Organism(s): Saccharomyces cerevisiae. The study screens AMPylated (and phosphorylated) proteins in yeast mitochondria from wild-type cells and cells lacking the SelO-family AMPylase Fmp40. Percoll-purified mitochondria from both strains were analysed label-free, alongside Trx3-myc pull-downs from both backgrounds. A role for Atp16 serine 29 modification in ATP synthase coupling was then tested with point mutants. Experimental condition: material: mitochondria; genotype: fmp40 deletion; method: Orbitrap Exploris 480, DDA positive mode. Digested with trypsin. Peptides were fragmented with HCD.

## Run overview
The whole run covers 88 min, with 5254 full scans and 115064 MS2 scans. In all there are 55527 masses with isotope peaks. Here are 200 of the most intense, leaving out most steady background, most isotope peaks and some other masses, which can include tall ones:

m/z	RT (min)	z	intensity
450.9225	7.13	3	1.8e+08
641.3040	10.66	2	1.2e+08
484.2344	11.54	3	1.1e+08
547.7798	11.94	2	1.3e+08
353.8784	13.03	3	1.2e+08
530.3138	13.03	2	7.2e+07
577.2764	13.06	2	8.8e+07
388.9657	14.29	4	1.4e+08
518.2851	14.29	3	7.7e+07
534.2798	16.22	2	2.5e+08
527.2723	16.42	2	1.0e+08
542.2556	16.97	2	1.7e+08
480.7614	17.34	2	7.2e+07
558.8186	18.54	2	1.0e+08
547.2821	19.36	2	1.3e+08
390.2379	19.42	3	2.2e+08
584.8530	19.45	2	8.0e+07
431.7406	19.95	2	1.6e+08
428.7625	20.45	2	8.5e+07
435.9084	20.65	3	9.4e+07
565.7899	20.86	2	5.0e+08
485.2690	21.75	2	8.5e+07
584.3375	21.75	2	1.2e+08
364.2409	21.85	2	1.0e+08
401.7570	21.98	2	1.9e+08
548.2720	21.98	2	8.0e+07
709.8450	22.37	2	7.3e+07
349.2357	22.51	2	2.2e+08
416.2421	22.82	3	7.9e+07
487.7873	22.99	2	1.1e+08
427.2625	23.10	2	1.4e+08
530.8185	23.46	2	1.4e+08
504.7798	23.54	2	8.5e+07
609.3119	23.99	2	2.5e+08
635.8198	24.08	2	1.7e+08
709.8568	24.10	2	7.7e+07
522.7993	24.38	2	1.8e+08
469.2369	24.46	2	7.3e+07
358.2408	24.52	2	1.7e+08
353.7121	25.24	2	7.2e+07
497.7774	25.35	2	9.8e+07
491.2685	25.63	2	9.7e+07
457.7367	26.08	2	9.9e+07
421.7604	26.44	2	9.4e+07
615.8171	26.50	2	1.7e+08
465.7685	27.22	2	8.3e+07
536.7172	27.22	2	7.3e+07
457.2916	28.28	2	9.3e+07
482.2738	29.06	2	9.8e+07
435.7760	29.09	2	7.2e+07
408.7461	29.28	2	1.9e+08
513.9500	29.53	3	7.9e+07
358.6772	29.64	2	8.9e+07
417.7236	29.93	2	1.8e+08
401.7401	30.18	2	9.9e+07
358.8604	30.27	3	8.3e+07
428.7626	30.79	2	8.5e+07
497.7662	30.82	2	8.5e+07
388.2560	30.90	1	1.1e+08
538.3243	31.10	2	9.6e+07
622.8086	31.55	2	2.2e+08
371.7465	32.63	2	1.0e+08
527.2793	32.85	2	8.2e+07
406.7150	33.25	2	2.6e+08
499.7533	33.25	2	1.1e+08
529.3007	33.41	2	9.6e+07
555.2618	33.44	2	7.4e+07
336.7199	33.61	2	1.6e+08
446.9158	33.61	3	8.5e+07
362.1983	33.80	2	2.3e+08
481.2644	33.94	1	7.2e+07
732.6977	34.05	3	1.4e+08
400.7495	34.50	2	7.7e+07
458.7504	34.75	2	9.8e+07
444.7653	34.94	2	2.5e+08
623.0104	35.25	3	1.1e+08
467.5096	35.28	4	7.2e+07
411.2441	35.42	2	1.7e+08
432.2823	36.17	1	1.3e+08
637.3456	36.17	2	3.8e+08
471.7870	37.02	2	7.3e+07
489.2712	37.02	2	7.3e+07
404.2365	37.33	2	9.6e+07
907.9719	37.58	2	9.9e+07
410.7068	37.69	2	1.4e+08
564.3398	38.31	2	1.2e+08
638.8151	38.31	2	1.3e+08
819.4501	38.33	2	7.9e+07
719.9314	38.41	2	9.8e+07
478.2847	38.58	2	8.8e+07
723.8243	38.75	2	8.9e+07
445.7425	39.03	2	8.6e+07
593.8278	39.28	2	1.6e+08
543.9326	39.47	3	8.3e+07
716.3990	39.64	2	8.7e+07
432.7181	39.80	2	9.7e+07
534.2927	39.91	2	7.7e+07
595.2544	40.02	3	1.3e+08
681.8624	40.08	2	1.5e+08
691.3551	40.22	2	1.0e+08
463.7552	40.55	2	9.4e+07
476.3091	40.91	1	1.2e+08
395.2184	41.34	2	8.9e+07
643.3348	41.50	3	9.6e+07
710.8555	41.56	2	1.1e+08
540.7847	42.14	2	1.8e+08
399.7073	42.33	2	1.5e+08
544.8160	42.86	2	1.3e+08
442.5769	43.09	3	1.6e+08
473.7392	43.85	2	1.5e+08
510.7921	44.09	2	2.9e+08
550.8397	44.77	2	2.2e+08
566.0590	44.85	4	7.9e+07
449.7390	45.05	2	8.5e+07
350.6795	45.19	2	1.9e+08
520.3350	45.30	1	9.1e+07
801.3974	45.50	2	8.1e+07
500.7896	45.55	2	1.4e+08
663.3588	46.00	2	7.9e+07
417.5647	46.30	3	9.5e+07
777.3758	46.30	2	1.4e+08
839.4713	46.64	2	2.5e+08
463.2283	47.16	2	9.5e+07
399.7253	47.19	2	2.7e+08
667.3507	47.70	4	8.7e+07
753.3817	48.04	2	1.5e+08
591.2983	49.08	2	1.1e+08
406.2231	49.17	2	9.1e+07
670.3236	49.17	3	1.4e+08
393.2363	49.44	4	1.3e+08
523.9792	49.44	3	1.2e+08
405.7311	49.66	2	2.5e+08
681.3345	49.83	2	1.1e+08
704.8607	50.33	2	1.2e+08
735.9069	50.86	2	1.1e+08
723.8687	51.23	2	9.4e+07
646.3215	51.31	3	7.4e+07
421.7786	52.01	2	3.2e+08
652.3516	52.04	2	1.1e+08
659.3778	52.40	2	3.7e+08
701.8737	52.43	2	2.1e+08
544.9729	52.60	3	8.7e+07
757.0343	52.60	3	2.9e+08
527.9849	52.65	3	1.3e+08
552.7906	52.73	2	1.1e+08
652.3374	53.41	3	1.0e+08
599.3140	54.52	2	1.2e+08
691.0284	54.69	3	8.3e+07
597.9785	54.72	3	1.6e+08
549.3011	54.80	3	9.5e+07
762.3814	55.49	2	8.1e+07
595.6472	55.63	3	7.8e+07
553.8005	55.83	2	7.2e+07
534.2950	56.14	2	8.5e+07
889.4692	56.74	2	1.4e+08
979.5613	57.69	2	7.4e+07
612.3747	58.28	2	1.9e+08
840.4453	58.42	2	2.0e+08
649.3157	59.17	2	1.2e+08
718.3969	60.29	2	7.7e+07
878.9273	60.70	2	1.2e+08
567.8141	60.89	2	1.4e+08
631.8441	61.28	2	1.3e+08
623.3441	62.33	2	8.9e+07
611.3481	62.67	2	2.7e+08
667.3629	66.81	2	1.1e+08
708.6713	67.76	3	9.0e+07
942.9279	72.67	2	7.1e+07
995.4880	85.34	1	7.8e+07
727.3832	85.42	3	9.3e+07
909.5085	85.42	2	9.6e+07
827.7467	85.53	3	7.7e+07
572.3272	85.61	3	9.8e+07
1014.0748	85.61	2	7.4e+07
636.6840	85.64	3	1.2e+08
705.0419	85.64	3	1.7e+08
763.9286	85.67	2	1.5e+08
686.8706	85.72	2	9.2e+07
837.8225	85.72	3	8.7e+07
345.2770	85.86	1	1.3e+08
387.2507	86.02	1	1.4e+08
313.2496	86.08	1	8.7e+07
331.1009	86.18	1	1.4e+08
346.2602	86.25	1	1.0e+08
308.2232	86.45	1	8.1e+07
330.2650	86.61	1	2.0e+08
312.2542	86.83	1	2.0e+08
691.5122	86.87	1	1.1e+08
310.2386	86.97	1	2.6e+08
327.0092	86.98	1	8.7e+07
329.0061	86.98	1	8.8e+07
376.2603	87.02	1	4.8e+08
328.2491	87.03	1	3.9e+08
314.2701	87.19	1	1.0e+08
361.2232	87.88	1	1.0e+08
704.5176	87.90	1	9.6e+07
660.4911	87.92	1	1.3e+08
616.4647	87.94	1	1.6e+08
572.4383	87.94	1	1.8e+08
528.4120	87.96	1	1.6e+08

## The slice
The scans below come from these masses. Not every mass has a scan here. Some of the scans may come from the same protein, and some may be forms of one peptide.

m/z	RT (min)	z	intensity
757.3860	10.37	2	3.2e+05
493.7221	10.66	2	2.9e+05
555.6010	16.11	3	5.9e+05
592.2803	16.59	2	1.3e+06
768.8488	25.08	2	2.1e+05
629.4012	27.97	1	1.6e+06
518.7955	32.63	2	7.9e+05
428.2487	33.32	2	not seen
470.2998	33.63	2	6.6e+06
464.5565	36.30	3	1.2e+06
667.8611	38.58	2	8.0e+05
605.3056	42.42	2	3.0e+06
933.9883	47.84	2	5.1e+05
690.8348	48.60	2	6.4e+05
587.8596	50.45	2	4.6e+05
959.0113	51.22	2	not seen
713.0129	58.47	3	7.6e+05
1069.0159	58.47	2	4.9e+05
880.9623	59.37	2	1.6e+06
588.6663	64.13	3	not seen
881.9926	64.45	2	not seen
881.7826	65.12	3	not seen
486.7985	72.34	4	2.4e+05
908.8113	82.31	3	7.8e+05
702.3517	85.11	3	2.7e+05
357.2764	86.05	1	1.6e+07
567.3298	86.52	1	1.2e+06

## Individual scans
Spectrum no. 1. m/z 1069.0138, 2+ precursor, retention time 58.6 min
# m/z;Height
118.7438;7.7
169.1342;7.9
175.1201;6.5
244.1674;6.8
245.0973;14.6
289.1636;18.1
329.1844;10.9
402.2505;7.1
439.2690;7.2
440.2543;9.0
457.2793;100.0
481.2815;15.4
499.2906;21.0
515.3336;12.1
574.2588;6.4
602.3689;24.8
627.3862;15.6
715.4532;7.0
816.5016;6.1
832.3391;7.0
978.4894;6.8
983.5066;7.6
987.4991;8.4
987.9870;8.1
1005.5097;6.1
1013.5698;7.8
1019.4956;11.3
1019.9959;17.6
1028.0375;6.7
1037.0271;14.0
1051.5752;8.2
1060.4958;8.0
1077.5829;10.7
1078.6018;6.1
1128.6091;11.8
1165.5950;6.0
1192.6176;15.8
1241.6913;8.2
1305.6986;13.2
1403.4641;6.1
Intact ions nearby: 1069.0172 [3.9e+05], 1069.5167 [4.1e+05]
Ranking:
1. VPM[Oxidation]TEEELDNM[Oxidation]TLSLINR: 99%
Protein: Iron-sulfur cluster biogenesis chaperone, mitochondrial (SSQ1, Q05931)
Assigned peaks: 169.1342 [a2], 175.1201 [y1], 289.1636 [y2], 402.2505 [y3], 515.3336 [y4], 574.2588 [b5], 602.3689 [y5], 715.4532 [y6], 816.5016 [y7], 832.3391 [b7], 1019.4956 [y17^2+], 1019.9959 [y17^2+ isotope], 1037.0271 [parent-CH4SO^2+], 1060.4958 [parent-NH3^2+], 1077.5829 [y9], 1128.6091 [y10-CH4SO], 1192.6176 [y10], 1241.6913 [y11-CH4SO], 1305.6986 [y11]

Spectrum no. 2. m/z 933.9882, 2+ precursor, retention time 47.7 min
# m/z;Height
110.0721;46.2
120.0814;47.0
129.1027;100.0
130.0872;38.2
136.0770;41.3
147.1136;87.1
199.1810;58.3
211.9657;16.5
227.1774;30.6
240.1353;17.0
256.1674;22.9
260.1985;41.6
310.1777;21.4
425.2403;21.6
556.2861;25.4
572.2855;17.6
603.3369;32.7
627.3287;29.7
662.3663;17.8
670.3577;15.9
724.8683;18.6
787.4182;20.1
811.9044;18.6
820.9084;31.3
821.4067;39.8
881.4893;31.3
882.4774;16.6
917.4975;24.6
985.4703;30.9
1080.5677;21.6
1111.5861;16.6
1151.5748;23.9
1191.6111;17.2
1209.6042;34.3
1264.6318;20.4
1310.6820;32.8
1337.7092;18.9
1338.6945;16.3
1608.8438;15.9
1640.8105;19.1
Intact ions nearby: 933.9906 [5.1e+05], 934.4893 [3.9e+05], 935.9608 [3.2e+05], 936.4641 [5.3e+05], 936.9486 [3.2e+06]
Ranking:
1. LISSEKEYSNIVEDIK: 90%
Protein: Iron-sulfur cluster biogenesis chaperone, mitochondrial (SSQ1, Q05931)
Assigned peaks: 129.1027 [y1-H2O], 130.0872 [y1-NH3], 136.0770 [immonium Y], 147.1136 [y1], 199.1810 [a2], 227.1774 [b2], 260.1985 [y2], 603.3369 [y5], 724.8683 [y12-H2O^2+], 787.4182 [b7], 811.9044 [y14-H2O^2+], 820.9084 [y14^2+], 821.4067 [y14^2+ isotope], 917.4975 [y8], 1080.5677 [y9], 1151.5748 [b10], 1209.6042 [y10], 1337.7092 [y11], 1640.8105 [y14]

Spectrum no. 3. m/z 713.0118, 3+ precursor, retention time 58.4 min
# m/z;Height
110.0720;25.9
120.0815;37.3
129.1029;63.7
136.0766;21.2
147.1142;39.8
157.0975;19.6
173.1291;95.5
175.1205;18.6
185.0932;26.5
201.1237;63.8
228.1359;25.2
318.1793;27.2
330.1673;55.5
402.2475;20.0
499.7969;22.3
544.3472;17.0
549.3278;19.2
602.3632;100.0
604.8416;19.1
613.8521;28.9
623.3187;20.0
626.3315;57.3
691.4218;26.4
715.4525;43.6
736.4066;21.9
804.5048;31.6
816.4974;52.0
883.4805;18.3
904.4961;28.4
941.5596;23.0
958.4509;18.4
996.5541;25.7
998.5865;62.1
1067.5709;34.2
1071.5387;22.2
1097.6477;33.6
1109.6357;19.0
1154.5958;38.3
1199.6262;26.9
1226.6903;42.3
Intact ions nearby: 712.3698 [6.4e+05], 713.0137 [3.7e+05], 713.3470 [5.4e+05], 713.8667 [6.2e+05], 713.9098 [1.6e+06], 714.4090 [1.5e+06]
Same neutral mass as scan 1, at another charge and at about the same time. The peaks in common include scan 1's y1, y3, y5, y6 and y7.
Ranking:
1. VPM[Oxidation]TEEELDNM[Oxidation]TLSLINR: 90%
Protein: Iron-sulfur cluster biogenesis chaperone, mitochondrial (SSQ1, Q05931)
Assigned peaks: 175.1205 [y1], 402.2475 [y3], 602.3632 [y5], 715.4525 [y6], 816.4974 [y7]

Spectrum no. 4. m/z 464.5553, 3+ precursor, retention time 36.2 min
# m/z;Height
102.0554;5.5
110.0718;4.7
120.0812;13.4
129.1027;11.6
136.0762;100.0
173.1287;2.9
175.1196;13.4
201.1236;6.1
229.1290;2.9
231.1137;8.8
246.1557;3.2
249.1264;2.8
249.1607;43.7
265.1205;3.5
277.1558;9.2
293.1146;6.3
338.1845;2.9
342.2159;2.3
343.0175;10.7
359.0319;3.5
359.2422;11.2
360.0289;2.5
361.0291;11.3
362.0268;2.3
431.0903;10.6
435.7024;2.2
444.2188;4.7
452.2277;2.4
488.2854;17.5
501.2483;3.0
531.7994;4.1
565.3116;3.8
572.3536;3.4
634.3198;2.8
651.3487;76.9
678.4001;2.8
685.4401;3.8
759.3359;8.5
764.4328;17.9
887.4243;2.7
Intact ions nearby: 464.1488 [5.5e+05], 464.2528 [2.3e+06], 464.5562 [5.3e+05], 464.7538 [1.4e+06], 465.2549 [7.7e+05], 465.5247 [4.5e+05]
Ranking:
1. EFDIKEEYYR: 99%
Protein: Cytochrome c oxidase assembly protein COX16, mitochondrial (COX16, P47081)
Assigned peaks: 102.0554 [a1], 120.0812 [immonium F], 136.0762 [immonium Y], 175.1196 [y1], 249.1264 [a2], 338.1845 [y2], 435.7024 [y6-NH3^2+], 444.2188 [y6^2+], 501.2483 [y3], 759.3359 [y5], 887.4243 [y6]
Further peaks fit a co-eluting peptide: YLYEIAR/2 at m/z 464.25, with 246.1557 [y2], 277.1558 [b2], 359.2422 [y3], 488.2854 [y4], 651.3487 [y5], 764.4328 [y6]

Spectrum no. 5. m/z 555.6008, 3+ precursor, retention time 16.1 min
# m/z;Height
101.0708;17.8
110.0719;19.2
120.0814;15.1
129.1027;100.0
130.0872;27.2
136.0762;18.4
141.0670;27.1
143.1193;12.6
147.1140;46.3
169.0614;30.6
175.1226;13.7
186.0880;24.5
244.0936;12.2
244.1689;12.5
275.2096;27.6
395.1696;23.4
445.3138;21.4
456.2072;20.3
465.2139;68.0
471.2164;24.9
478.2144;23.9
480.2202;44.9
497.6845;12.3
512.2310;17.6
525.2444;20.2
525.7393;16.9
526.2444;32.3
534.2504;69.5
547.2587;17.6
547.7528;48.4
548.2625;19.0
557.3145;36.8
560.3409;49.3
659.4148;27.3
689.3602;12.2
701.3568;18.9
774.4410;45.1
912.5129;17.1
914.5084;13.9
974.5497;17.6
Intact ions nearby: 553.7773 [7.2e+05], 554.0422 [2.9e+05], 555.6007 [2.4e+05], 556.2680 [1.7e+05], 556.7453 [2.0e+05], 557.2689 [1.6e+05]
Ranking:
1. ANENDM[Oxidation]SIDVN[Deamidated]GIKK: 99%
Protein: Iron-sulfur cluster biogenesis chaperone, mitochondrial (SSQ1, Q05931)
Assigned peaks: 129.1027 [y1-H2O], 130.0872 [y1-NH3], 147.1140 [y1], 169.0614 [b2-NH3], 186.0880 [b2], 275.2096 [y2], 445.3138 [y4], 560.3409 [y5], 659.4148 [y6], 774.4410 [y7], 974.5497 [y9]

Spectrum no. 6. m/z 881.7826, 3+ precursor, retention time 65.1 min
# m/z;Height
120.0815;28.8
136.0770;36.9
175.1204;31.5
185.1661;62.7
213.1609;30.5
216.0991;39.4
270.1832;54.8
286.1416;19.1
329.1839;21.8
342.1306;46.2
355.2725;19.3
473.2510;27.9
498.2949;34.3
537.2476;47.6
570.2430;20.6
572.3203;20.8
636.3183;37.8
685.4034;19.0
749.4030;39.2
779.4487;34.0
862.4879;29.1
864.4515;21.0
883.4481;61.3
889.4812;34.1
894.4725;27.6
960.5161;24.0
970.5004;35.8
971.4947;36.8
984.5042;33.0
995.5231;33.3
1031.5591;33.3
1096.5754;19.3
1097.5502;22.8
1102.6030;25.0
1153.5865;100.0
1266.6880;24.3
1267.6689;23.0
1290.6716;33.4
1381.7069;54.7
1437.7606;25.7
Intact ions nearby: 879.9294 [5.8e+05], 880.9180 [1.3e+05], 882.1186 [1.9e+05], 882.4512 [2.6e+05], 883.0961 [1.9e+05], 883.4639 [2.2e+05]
Ranking:
1. QALKDADIEPEDIDEVILVGGM[Oxidation]TR: 90%
Protein: Iron-sulfur cluster biogenesis chaperone, mitochondrial (SSQ1, Q05931)
Assigned peaks: 175.1204 [y1], 473.2510 [y5-CH4SO], 537.2476 [y5], 572.3203 [y6-CH4SO], 636.3183 [y6], 685.4034 [y7-CH4SO], 749.4030 [y7], 862.4879 [y8], 984.5042 [b9]

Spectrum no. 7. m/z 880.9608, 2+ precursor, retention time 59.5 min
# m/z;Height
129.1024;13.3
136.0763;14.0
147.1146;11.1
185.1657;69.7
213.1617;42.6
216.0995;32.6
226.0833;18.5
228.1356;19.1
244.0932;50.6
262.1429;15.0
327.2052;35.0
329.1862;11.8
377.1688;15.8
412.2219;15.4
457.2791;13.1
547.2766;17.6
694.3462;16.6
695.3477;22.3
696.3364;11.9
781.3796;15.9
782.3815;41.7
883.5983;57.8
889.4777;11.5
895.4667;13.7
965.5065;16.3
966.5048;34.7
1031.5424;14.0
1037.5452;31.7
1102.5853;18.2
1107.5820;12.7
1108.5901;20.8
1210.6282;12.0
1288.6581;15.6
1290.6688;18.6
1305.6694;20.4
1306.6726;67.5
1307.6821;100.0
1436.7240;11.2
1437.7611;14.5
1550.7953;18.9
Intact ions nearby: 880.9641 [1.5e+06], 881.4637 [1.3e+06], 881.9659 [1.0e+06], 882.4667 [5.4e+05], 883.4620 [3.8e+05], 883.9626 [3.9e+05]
Ranking:
1. VINEPTAAALSFGIDDK: 99%
Protein: Iron-sulfur cluster biogenesis chaperone, mitochondrial (SSQ1, Q05931)
Assigned peaks: 129.1024 [y1-H2O], 147.1146 [y1], 185.1657 [a2], 213.1617 [b2], 262.1429 [y2], 327.2052 [b3], 377.1688 [y3], 412.2219 [PTAAA internal], 547.2766 [y5], 694.3462 [y6], 781.3796 [y7], 965.5065 [y9], 1107.5820 [y11], 1288.6581 [y13-NH3], 1305.6694 [y13]

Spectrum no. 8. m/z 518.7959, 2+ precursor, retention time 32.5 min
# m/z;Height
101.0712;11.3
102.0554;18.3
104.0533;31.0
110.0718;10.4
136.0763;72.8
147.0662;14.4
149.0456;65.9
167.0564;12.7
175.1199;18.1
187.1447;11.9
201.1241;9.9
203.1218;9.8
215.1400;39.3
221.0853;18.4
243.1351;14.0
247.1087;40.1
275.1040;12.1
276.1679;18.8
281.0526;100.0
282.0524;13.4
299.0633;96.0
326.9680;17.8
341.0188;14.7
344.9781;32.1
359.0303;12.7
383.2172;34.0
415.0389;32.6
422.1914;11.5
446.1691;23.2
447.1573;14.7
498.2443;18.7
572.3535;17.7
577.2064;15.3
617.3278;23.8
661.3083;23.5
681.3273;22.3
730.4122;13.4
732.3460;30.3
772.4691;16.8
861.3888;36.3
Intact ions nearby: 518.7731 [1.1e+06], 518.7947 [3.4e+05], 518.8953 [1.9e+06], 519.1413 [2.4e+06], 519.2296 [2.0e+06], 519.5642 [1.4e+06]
Ranking:
1. YTTVGLINR: 90%
Protein: Ubiquitin carboxyl-terminal hydrolase 16 (UBP16, Q02863)
Assigned peaks: 136.0763 [immonium Y], 175.1199 [y1], 247.1087 [b2-H2O], 572.3535 [y5], 617.3278 [b6-H2O], 730.4122 [b7-H2O], 772.4691 [y7]
Further peaks fit a co-eluting peptide: QYGDMVEAYDHAR/3 at m/z 518.89, with 383.2172 [y3], 498.2443 [y4], 661.3083 [y5], 732.3460 [y6], 861.3888 [y7]

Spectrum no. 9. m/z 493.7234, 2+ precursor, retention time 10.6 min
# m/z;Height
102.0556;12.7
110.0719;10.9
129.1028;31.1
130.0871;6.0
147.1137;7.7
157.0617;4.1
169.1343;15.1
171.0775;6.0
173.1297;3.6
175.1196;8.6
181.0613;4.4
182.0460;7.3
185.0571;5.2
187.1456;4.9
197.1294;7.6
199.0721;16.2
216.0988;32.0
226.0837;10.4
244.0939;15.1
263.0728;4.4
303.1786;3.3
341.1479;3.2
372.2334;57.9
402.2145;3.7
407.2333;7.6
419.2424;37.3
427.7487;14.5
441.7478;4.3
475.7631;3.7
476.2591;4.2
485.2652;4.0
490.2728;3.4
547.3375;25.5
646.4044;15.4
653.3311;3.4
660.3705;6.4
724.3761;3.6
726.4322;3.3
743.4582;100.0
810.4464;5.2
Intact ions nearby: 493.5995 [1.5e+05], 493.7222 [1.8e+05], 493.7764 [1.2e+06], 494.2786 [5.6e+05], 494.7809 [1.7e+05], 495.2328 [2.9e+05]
Ranking:
1. DM[Oxidation]AVM[Oxidation]PYK: 90%
Protein: Iron-sulfur cluster biogenesis chaperone, mitochondrial (SSQ1, Q05931)
Assigned peaks: 129.1028 [y1-H2O], 130.0871 [y1-NH3], 147.1137 [y1], 199.0721 [b2-CH4SO], 263.0728 [b2], 407.2333 [y3], 490.2728 [y4-CH4SO], 653.3311 [y5], 724.3761 [y6]
Further peaks fit a co-eluting peptide: NEPVKPFR/2 at m/z 493.78, with 175.1196 [y1], 244.0939 [b2], 341.1479 [b3], 419.2424 [y3], 547.3375 [y4], 646.4044 [y5], 743.4582 [y6]

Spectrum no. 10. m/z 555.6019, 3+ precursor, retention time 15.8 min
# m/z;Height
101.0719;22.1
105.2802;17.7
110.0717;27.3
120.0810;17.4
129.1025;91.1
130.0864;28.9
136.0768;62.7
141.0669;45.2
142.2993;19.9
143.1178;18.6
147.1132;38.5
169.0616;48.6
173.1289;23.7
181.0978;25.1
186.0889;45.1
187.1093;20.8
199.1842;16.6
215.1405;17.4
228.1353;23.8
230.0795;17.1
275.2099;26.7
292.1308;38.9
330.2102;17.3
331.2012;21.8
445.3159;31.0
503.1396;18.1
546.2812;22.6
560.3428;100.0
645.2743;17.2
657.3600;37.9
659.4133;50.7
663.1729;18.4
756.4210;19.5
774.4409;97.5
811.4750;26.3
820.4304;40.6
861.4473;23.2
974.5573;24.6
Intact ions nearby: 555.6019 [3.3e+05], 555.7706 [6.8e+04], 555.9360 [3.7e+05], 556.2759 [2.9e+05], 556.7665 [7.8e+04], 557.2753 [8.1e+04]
The same precursor as scan 5 and at about the same time. The peaks in common include that scan's b2, y1, y2, y4, y5, y6, y7 and y9.
Ranking:
1. ANENDM[Oxidation]SIDVN[Deamidated]GIKK: 99%
Protein: Iron-sulfur cluster biogenesis chaperone, mitochondrial (SSQ1, Q05931)
Assigned peaks: 129.1025 [y1-H2O], 130.0864 [y1-NH3], 147.1132 [y1], 169.0616 [b2-NH3], 186.0889 [b2], 230.0795 [ND internal], 275.2099 [y2], 330.2102 [y6^2+], 445.3159 [y4], 560.3428 [y5], 659.4133 [y6], 774.4409 [y7], 974.5573 [y9]

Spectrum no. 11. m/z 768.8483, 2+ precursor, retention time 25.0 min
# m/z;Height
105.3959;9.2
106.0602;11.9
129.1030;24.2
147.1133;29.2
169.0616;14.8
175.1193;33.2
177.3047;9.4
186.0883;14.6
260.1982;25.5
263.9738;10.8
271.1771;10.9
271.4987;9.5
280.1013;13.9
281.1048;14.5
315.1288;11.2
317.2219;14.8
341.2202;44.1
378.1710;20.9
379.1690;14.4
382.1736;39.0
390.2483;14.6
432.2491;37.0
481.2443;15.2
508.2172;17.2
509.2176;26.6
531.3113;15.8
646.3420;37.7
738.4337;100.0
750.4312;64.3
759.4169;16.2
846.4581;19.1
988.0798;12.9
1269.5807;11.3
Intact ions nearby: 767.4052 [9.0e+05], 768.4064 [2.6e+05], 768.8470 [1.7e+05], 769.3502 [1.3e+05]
Relative to scan 5, this peptide measures about 128.10 Da lighter. The peaks in common include that scan's b2 and y1. Moved by the same mass: scan 5's y4 to 317.2219 (y3 here), y5 to 432.2491 (y4 here), y6 to 531.3113 (y5 here), y7 to 646.3420 (y6 here), y9 to 846.4581 (y8 here).
Ranking:
1. ANENDM[Oxidation]SIDVN[Deamidated]GIK: 99%
Protein: Iron-sulfur cluster biogenesis chaperone, mitochondrial (SSQ1, Q05931)
Assigned peaks: 129.1030 [y1-H2O], 147.1133 [y1], 169.0616 [b2-NH3], 186.0883 [b2], 260.1982 [y2], 315.1288 [b3], 317.2219 [y3], 432.2491 [y4], 531.3113 [y5], 646.3420 [y6], 759.4169 [y7], 846.4581 [y8]

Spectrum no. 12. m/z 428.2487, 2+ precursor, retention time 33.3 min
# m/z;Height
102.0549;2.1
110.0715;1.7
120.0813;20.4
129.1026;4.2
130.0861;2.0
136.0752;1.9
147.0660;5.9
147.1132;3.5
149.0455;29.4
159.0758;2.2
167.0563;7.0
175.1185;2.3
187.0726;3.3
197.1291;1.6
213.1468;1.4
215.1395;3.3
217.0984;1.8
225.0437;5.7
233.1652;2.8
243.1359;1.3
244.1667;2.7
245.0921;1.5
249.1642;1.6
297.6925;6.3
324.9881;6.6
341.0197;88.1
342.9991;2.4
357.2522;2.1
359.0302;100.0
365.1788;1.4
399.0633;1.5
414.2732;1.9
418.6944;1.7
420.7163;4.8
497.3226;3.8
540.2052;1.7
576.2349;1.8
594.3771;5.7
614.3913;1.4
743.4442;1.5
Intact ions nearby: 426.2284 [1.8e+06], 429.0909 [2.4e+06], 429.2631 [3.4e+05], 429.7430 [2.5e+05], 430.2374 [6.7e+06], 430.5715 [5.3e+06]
Ranking: no peptide assigned

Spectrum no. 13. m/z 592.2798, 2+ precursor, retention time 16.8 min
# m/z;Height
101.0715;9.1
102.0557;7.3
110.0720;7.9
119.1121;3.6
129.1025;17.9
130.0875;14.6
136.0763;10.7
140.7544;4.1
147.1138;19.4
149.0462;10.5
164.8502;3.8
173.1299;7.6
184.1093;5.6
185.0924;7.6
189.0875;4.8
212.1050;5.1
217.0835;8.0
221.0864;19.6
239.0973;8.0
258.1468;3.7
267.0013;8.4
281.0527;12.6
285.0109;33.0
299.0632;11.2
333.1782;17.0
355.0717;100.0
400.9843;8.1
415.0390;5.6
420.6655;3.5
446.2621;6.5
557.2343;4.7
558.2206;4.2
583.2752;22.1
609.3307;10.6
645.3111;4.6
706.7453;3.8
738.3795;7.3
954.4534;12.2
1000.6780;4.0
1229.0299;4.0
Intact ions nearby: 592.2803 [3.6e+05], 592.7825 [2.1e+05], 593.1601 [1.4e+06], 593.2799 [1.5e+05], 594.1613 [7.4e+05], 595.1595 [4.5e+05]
Ranking:
1. QTSEEYLGEK: 99%
Protein: Iron-sulfur cluster biogenesis chaperone, mitochondrial (SSQ1, Q05931)
Assigned peaks: 101.0715 [a1], 102.0557 [immonium E], 129.1025 [y1-H2O], 130.0875 [y1-NH3], 136.0763 [immonium Y], 147.1138 [y1], 212.1050 [b2-H2O], 258.1468 [y2-H2O], 333.1782 [y3], 446.2621 [y4], 557.2343 [b5-H2O], 583.2752 [parent-H2O^2+], 609.3307 [y5], 738.3795 [y6], 954.4534 [y8]

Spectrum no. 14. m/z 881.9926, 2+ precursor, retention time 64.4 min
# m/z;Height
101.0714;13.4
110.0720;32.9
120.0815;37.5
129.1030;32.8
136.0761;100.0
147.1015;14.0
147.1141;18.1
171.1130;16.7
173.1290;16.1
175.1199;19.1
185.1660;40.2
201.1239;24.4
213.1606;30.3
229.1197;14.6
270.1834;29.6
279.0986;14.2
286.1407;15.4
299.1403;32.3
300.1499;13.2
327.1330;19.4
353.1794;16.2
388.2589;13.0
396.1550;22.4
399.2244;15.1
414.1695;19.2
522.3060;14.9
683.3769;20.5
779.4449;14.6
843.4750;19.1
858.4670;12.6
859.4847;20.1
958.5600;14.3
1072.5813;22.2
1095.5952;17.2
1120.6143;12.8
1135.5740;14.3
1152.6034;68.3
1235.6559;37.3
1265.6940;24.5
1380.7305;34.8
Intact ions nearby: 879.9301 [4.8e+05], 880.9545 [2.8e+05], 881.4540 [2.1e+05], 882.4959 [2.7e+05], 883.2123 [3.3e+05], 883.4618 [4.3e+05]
Ranking:
1. VIGIDLGTTNSAVAYIR: 99%
Protein: Iron-sulfur cluster biogenesis chaperone, mitochondrial (SSQ1, Q05931)
Assigned peaks: 136.0761 [immonium Y], 171.1130 [IG internal], 175.1199 [y1], 185.1660 [a2], 201.1239 [ID-CO internal], 213.1606 [b2], 229.1197 [ID internal], 270.1834 [b3], 286.1407 [GID internal], 399.2244 [IGID internal], 522.3060 [y4], 779.4449 [y7], 1095.5952 [y10], 1135.5740 [y11-NH3], 1152.6034 [y11], 1265.6940 [y12], 1380.7305 [y13]

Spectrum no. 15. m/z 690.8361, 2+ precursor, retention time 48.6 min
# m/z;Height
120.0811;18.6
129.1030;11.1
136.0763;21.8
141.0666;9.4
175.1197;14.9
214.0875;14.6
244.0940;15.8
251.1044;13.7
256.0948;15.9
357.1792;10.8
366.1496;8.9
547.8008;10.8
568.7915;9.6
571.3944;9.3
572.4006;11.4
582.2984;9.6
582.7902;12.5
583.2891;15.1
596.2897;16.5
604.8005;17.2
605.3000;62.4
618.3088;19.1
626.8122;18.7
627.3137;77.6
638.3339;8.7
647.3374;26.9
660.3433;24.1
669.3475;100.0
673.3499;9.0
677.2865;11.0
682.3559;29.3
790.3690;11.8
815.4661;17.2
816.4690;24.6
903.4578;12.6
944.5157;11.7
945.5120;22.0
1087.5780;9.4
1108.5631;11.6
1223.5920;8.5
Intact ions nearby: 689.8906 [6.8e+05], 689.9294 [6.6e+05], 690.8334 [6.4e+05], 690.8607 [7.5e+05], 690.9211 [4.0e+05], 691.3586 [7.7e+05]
Ranking:
1. GTDYEEDLAIVR: 90%
Protein: Sorting assembly machinery 37 kDa subunit (SAM37, P50110)
Assigned peaks: 136.0763 [immonium Y], 141.0666 [b2-H2O], 175.1197 [y1], 256.0948 [b3-H2O], 571.3944 [y5], 815.4661 [y7], 944.5157 [y8]

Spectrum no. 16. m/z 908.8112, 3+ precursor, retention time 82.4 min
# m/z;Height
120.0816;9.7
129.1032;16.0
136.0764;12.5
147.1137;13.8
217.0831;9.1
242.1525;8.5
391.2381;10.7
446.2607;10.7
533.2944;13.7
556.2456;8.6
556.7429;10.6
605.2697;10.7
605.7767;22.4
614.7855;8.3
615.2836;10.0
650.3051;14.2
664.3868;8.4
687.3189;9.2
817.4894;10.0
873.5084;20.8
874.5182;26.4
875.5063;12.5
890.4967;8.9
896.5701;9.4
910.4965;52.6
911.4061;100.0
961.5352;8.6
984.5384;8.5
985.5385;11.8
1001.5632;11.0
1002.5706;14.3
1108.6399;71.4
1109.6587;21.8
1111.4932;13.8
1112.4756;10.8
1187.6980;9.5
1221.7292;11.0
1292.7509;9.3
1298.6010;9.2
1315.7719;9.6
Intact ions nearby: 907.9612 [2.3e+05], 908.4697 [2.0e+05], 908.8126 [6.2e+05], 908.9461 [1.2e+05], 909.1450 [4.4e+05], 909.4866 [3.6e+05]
Ranking:
1. SPNSSVNPDETVALGAAIQGGILSGEIK: 60%
Protein: Iron-sulfur cluster biogenesis chaperone, mitochondrial (SSQ1, Q05931), if the peptide is right
Assigned peaks: 129.1032 [y1-H2O], 147.1137 [y1], 446.2607 [y4], 533.2944 [y5], 873.5084 [y9], 984.5384 [y10-NH3], 1001.5632 [y10], 1298.6010 [b13]

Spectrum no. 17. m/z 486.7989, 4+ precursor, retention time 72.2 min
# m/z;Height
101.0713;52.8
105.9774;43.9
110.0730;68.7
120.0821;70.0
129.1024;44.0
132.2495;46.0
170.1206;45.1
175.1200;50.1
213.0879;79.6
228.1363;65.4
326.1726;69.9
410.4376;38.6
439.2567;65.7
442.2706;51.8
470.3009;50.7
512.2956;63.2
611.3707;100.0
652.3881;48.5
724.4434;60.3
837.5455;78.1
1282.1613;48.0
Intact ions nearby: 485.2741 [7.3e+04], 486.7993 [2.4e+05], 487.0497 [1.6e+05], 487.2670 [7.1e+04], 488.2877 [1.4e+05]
Ranking:
1. KDVVVQLPDILIVHLSR: 90%
Protein: Ubiquitin carboxyl-terminal hydrolase 16 (UBP16, Q02863)
Assigned peaks: 101.0713 [immonium Q], 110.0730 [immonium H], 175.1200 [y1], 213.0879 [PD internal], 228.1363 [VQ internal], 326.1726 [b3-NH3], 439.2567 [LPDI internal], 442.2706 [b4], 512.2956 [y4], 611.3707 [y5], 724.4434 [y6], 837.5455 [y7]

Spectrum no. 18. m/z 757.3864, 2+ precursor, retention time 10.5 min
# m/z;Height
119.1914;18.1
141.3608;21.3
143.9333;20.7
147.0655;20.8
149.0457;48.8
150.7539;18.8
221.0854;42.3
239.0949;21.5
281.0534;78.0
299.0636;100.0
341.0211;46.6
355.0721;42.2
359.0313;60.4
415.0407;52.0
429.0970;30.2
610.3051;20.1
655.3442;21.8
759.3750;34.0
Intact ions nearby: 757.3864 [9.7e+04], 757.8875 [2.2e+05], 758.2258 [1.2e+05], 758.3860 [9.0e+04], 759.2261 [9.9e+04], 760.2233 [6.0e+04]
Ranking: no peptide assigned

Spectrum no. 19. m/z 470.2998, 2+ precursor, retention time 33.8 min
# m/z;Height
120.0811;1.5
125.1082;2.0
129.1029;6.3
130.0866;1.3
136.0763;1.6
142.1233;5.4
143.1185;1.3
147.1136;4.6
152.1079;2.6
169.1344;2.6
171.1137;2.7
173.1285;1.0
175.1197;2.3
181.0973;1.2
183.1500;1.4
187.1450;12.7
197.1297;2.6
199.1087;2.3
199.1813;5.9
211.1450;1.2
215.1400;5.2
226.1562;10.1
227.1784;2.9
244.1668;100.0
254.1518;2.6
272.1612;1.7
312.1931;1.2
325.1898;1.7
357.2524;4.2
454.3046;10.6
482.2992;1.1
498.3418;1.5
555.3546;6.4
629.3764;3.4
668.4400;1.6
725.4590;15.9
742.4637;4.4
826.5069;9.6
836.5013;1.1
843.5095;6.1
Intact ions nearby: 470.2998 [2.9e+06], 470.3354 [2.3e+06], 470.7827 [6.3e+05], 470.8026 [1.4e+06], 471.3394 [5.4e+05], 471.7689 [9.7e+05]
Ranking:
1. LTGITPLPK: 99%
Protein: Iron-sulfur cluster biogenesis chaperone, mitochondrial (SSQ1, Q05931)
Assigned peaks: 129.1029 [y1-H2O], 130.0866 [y1-NH3], 143.1185 [GI-CO internal], 147.1136 [y1], 171.1137 [GI internal], 181.0973 [TP-H2O internal], 183.1500 [PL-CO internal], 187.1450 [a2], 197.1297 [b2-H2O], 199.1087 [TP internal], 211.1450 [PL internal], 215.1400 [b2], 226.1562 [y2-H2O], 244.1668 [y2], 254.1518 [b3-H2O], 272.1612 [b3], 312.1931 [ITP internal], 357.2524 [y3], 454.3046 [y4], 555.3546 [y5], 668.4400 [y6], 725.4590 [y7], 826.5069 [y8]

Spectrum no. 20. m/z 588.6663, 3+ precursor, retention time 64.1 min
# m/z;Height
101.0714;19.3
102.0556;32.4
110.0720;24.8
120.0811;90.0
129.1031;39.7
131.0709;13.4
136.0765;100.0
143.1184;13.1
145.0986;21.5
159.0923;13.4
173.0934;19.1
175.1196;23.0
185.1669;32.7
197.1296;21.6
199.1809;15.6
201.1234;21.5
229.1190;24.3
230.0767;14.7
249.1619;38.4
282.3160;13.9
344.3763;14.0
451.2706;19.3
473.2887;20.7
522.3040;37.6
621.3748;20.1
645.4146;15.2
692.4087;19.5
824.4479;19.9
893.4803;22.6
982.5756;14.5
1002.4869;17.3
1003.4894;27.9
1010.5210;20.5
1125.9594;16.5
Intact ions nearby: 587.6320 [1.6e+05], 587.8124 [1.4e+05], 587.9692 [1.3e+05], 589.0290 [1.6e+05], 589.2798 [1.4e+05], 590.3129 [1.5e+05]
Ranking:
1. VIGIDLGTTNSAVAYIR at M+1: 90%
Protein: Iron-sulfur cluster biogenesis chaperone, mitochondrial (SSQ1, Q05931)
Assigned peaks: 136.0765 [immonium Y], 175.1196 [y1], 185.1669 [a2], 451.2706 [y3], 522.3040 [y4], 621.3748 [y5], 692.4087 [y6], 893.4803 [y8]

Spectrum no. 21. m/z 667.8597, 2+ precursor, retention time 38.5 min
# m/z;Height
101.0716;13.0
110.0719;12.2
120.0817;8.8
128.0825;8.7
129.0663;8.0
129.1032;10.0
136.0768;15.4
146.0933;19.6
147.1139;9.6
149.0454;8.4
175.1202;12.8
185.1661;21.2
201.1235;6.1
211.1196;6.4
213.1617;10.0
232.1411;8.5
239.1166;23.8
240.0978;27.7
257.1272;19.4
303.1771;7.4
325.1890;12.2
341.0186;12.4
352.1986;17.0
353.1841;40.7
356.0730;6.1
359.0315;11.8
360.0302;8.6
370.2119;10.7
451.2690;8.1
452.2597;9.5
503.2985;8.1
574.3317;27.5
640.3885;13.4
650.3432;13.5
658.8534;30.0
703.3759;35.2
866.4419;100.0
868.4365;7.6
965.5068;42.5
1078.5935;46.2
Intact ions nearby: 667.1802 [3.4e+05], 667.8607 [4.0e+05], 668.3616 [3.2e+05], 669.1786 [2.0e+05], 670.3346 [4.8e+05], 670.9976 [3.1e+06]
Ranking:
1. QQLVYEASLAGR: 99%
Protein: Cytochrome c oxidase assembly protein COX16, mitochondrial (COX16, P47081)
Assigned peaks: 101.0716 [a1], 129.0663 [AG internal], 136.0768 [immonium Y], 175.1202 [y1], 185.1661 [LV-CO internal], 201.1235 [SL internal], 213.1617 [LV internal], 232.1411 [y2], 239.1166 [b2-H2O], 240.0978 [b2-NH3], 257.1272 [b2], 303.1771 [y3], 352.1986 [b3-H2O], 353.1841 [b3-NH3], 370.2119 [b3], 451.2690 [b4-H2O], 503.2985 [y5], 574.3317 [y6], 658.8534 [parent-H2O^2+], 703.3759 [y7], 866.4419 [y8], 965.5068 [y9], 1078.5935 [y10]

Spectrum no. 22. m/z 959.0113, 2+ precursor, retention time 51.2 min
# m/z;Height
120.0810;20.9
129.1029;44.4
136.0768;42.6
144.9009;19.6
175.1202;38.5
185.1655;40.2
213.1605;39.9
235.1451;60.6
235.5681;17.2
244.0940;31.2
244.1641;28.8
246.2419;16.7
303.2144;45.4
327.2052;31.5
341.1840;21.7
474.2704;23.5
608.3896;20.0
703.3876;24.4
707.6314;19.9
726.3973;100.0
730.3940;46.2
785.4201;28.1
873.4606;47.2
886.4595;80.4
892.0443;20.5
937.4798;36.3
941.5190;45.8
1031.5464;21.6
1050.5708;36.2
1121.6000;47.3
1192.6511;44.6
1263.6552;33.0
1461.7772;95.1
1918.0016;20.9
Against scan 7, the neutral mass is about 156.10 Da heavier. Recurring here: that scan's b2 and b3. Shifted by that mass: that scan's y1 to 303.2144 (y2 here), y5 to 703.3876 (y6 here), y7 to 937.4798 (y8 here), y9 to 1121.6000 (y10 here), y13 to 1461.7772 (y14 here).
Ranking:
1. VINEPTAAALSFGIDDKR: 99%
Protein: Iron-sulfur cluster biogenesis chaperone, mitochondrial (SSQ1, Q05931)
Assigned peaks: 120.0810 [immonium F], 175.1202 [y1], 185.1655 [a2], 213.1605 [b2], 303.2144 [y2], 327.2052 [b3], 341.1840 [PTAA internal], 703.3876 [y6], 937.4798 [y8], 1050.5708 [y9], 1121.6000 [y10], 1192.6511 [y11], 1461.7772 [y14]

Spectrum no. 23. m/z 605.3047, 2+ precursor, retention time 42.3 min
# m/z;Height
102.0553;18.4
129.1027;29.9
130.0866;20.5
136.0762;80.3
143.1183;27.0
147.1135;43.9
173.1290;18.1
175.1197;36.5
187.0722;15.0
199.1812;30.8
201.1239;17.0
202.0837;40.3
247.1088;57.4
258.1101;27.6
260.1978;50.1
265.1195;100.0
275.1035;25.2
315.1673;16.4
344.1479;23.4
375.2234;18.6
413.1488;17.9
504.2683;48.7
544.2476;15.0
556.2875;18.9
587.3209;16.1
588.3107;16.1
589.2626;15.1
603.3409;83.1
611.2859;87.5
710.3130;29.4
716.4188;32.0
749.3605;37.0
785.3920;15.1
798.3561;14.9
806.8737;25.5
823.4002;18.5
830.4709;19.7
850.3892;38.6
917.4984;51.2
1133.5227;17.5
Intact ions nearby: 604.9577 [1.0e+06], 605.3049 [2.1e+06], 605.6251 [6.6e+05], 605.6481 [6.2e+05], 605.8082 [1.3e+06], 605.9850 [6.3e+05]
Relative to scan 2, this peptide measures about 657.37 Da lighter. Recurring here: scan 2's y1, y2, y5 and y8.
Ranking:
1. EYSNIVEDIK: 99%
Protein: Iron-sulfur cluster biogenesis chaperone, mitochondrial (SSQ1, Q05931)
Assigned peaks: 102.0553 [a1], 129.1027 [y1-H2O], 130.0866 [y1-NH3], 136.0762 [immonium Y], 147.1135 [y1], 202.0837 [SN internal], 260.1978 [y2], 265.1195 [a2], 275.1035 [b2-H2O], 315.1673 [SNI internal], 344.1479 [VED internal], 375.2234 [y3], 504.2683 [y4], 589.2626 [b5-H2O], 603.3409 [y5], 716.4188 [y6], 830.4709 [y7], 917.4984 [y8]

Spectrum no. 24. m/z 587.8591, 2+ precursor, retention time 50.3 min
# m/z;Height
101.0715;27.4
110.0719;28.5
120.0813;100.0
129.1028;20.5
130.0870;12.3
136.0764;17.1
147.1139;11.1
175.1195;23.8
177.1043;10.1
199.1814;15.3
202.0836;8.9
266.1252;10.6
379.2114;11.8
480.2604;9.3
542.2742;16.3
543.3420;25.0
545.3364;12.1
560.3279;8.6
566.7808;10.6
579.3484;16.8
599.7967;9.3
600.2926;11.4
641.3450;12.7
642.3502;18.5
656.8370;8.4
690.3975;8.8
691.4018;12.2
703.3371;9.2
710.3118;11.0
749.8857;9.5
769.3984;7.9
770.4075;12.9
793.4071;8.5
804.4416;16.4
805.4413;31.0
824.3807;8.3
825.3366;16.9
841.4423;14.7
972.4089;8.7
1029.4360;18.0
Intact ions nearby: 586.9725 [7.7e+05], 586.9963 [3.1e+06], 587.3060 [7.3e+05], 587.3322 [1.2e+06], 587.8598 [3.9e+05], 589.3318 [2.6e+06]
Ranking:
1. RGFNLVLISR: 60%
Protein: Very-long-chain 3-oxoacyl-CoA reductase (IFA38, P38286) (or a close relative), if the peptide is right
Assigned peaks: 120.0813 [immonium F], 175.1195 [y1], 579.3484 [parent-NH3^2+]

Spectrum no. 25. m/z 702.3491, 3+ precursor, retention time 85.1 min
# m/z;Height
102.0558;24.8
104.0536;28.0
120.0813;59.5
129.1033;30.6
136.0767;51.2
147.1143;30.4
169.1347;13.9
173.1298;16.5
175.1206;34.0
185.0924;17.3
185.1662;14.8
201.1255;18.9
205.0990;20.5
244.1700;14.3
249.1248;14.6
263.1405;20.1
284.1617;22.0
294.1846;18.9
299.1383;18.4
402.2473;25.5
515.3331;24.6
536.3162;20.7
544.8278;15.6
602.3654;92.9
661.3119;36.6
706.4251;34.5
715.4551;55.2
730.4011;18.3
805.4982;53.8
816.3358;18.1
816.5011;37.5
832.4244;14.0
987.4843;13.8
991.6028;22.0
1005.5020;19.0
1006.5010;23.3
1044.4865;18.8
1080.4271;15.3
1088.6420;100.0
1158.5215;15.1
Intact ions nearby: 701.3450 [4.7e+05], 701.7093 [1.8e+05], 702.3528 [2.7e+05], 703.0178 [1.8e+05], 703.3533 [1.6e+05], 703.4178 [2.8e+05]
Against scan 1, the neutral mass is about 31.99 Da lighter. Shared peaks include scan 1's y1, y3, y4, y5, y6 and y7.
Ranking:
1. VPMTEEELDNMTLSLINR: 90%
Protein: Iron-sulfur cluster biogenesis chaperone, mitochondrial (SSQ1, Q05931)
Assigned peaks: 102.0558 [immonium E], 104.0536 [immonium M], 169.1347 [a2], 175.1206 [y1], 402.2473 [y3], 515.3331 [y4], 602.3654 [y5], 715.4551 [y6], 816.3358 [b7], 816.5011 [y7], 1158.5215 [b10]

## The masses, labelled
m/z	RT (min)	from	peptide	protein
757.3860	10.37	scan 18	unknown	-
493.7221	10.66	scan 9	DM[Oxidation]AVM[Oxidation]PYK	SSQ1
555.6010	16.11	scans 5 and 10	ANENDM[Oxidation]SIDVN[Deamidated]GIKK	SSQ1
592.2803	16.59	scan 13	QTSEEYLGEK	SSQ1
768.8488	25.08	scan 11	ANENDM[Oxidation]SIDVN[Deamidated]GIK	SSQ1
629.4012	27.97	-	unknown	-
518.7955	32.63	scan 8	YTTVGLINR	UBP16
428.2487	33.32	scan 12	unknown	-
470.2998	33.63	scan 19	LTGITPLPK	SSQ1
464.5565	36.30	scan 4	EFDIKEEYYR	COX16
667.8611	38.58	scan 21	QQLVYEASLAGR	COX16
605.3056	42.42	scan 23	EYSNIVEDIK	SSQ1
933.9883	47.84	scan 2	LISSEKEYSNIVEDIK	SSQ1
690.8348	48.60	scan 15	GTDYEEDLAIVR	SAM37
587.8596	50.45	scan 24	RGFNLVLISR (uncertain)	IFA38 (or a close relative), if the peptide is right
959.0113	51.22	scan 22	VINEPTAAALSFGIDDKR	SSQ1
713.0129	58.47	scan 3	VPM[Oxidation]TEEELDNM[Oxidation]TLSLINR	SSQ1
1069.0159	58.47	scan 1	VPM[Oxidation]TEEELDNM[Oxidation]TLSLINR	SSQ1
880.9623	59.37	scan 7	VINEPTAAALSFGIDDK	SSQ1
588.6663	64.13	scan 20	VIGIDLGTTNSAVAYIR at M+1	SSQ1
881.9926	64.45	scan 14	VIGIDLGTTNSAVAYIR	SSQ1
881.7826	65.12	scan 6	QALKDADIEPEDIDEVILVGGM[Oxidation]TR	SSQ1
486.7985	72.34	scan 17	KDVVVQLPDILIVHLSR	UBP16
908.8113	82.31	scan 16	SPNSSVNPDETVALGAAIQGGILSGEIK (uncertain)	SSQ1, if the peptide is right
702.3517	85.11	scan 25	VPMTEEELDNMTLSLINR	SSQ1
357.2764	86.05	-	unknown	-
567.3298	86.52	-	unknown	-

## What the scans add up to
- Scans 1, 2, 3, 5, 6, 7, 9, 10, 11, 13, 14, 19, 20, 22, 23 and 25: 12 peptides of Iron-sulfur cluster biogenesis chaperone, mitochondrial (SSQ1, Q05931). These scans cover residues 30-46, 123-130, 165-174, 208-225, 334-351, 358-381, 495-503, 592-607 and 618-632 of its 657 residues. Scan 16 may belong here too.
- Scans 4 and 21: 2 peptides of Cytochrome c oxidase assembly protein COX16, mitochondrial (COX16, P47081). These scans cover residues 13-24 and 84-93 of its 118 residues.
- Scans 8 and 17: 2 peptides of Ubiquitin carboxyl-terminal hydrolase 16 (UBP16, Q02863). These scans cover residues 50-58 and 333-349 of its 499 residues.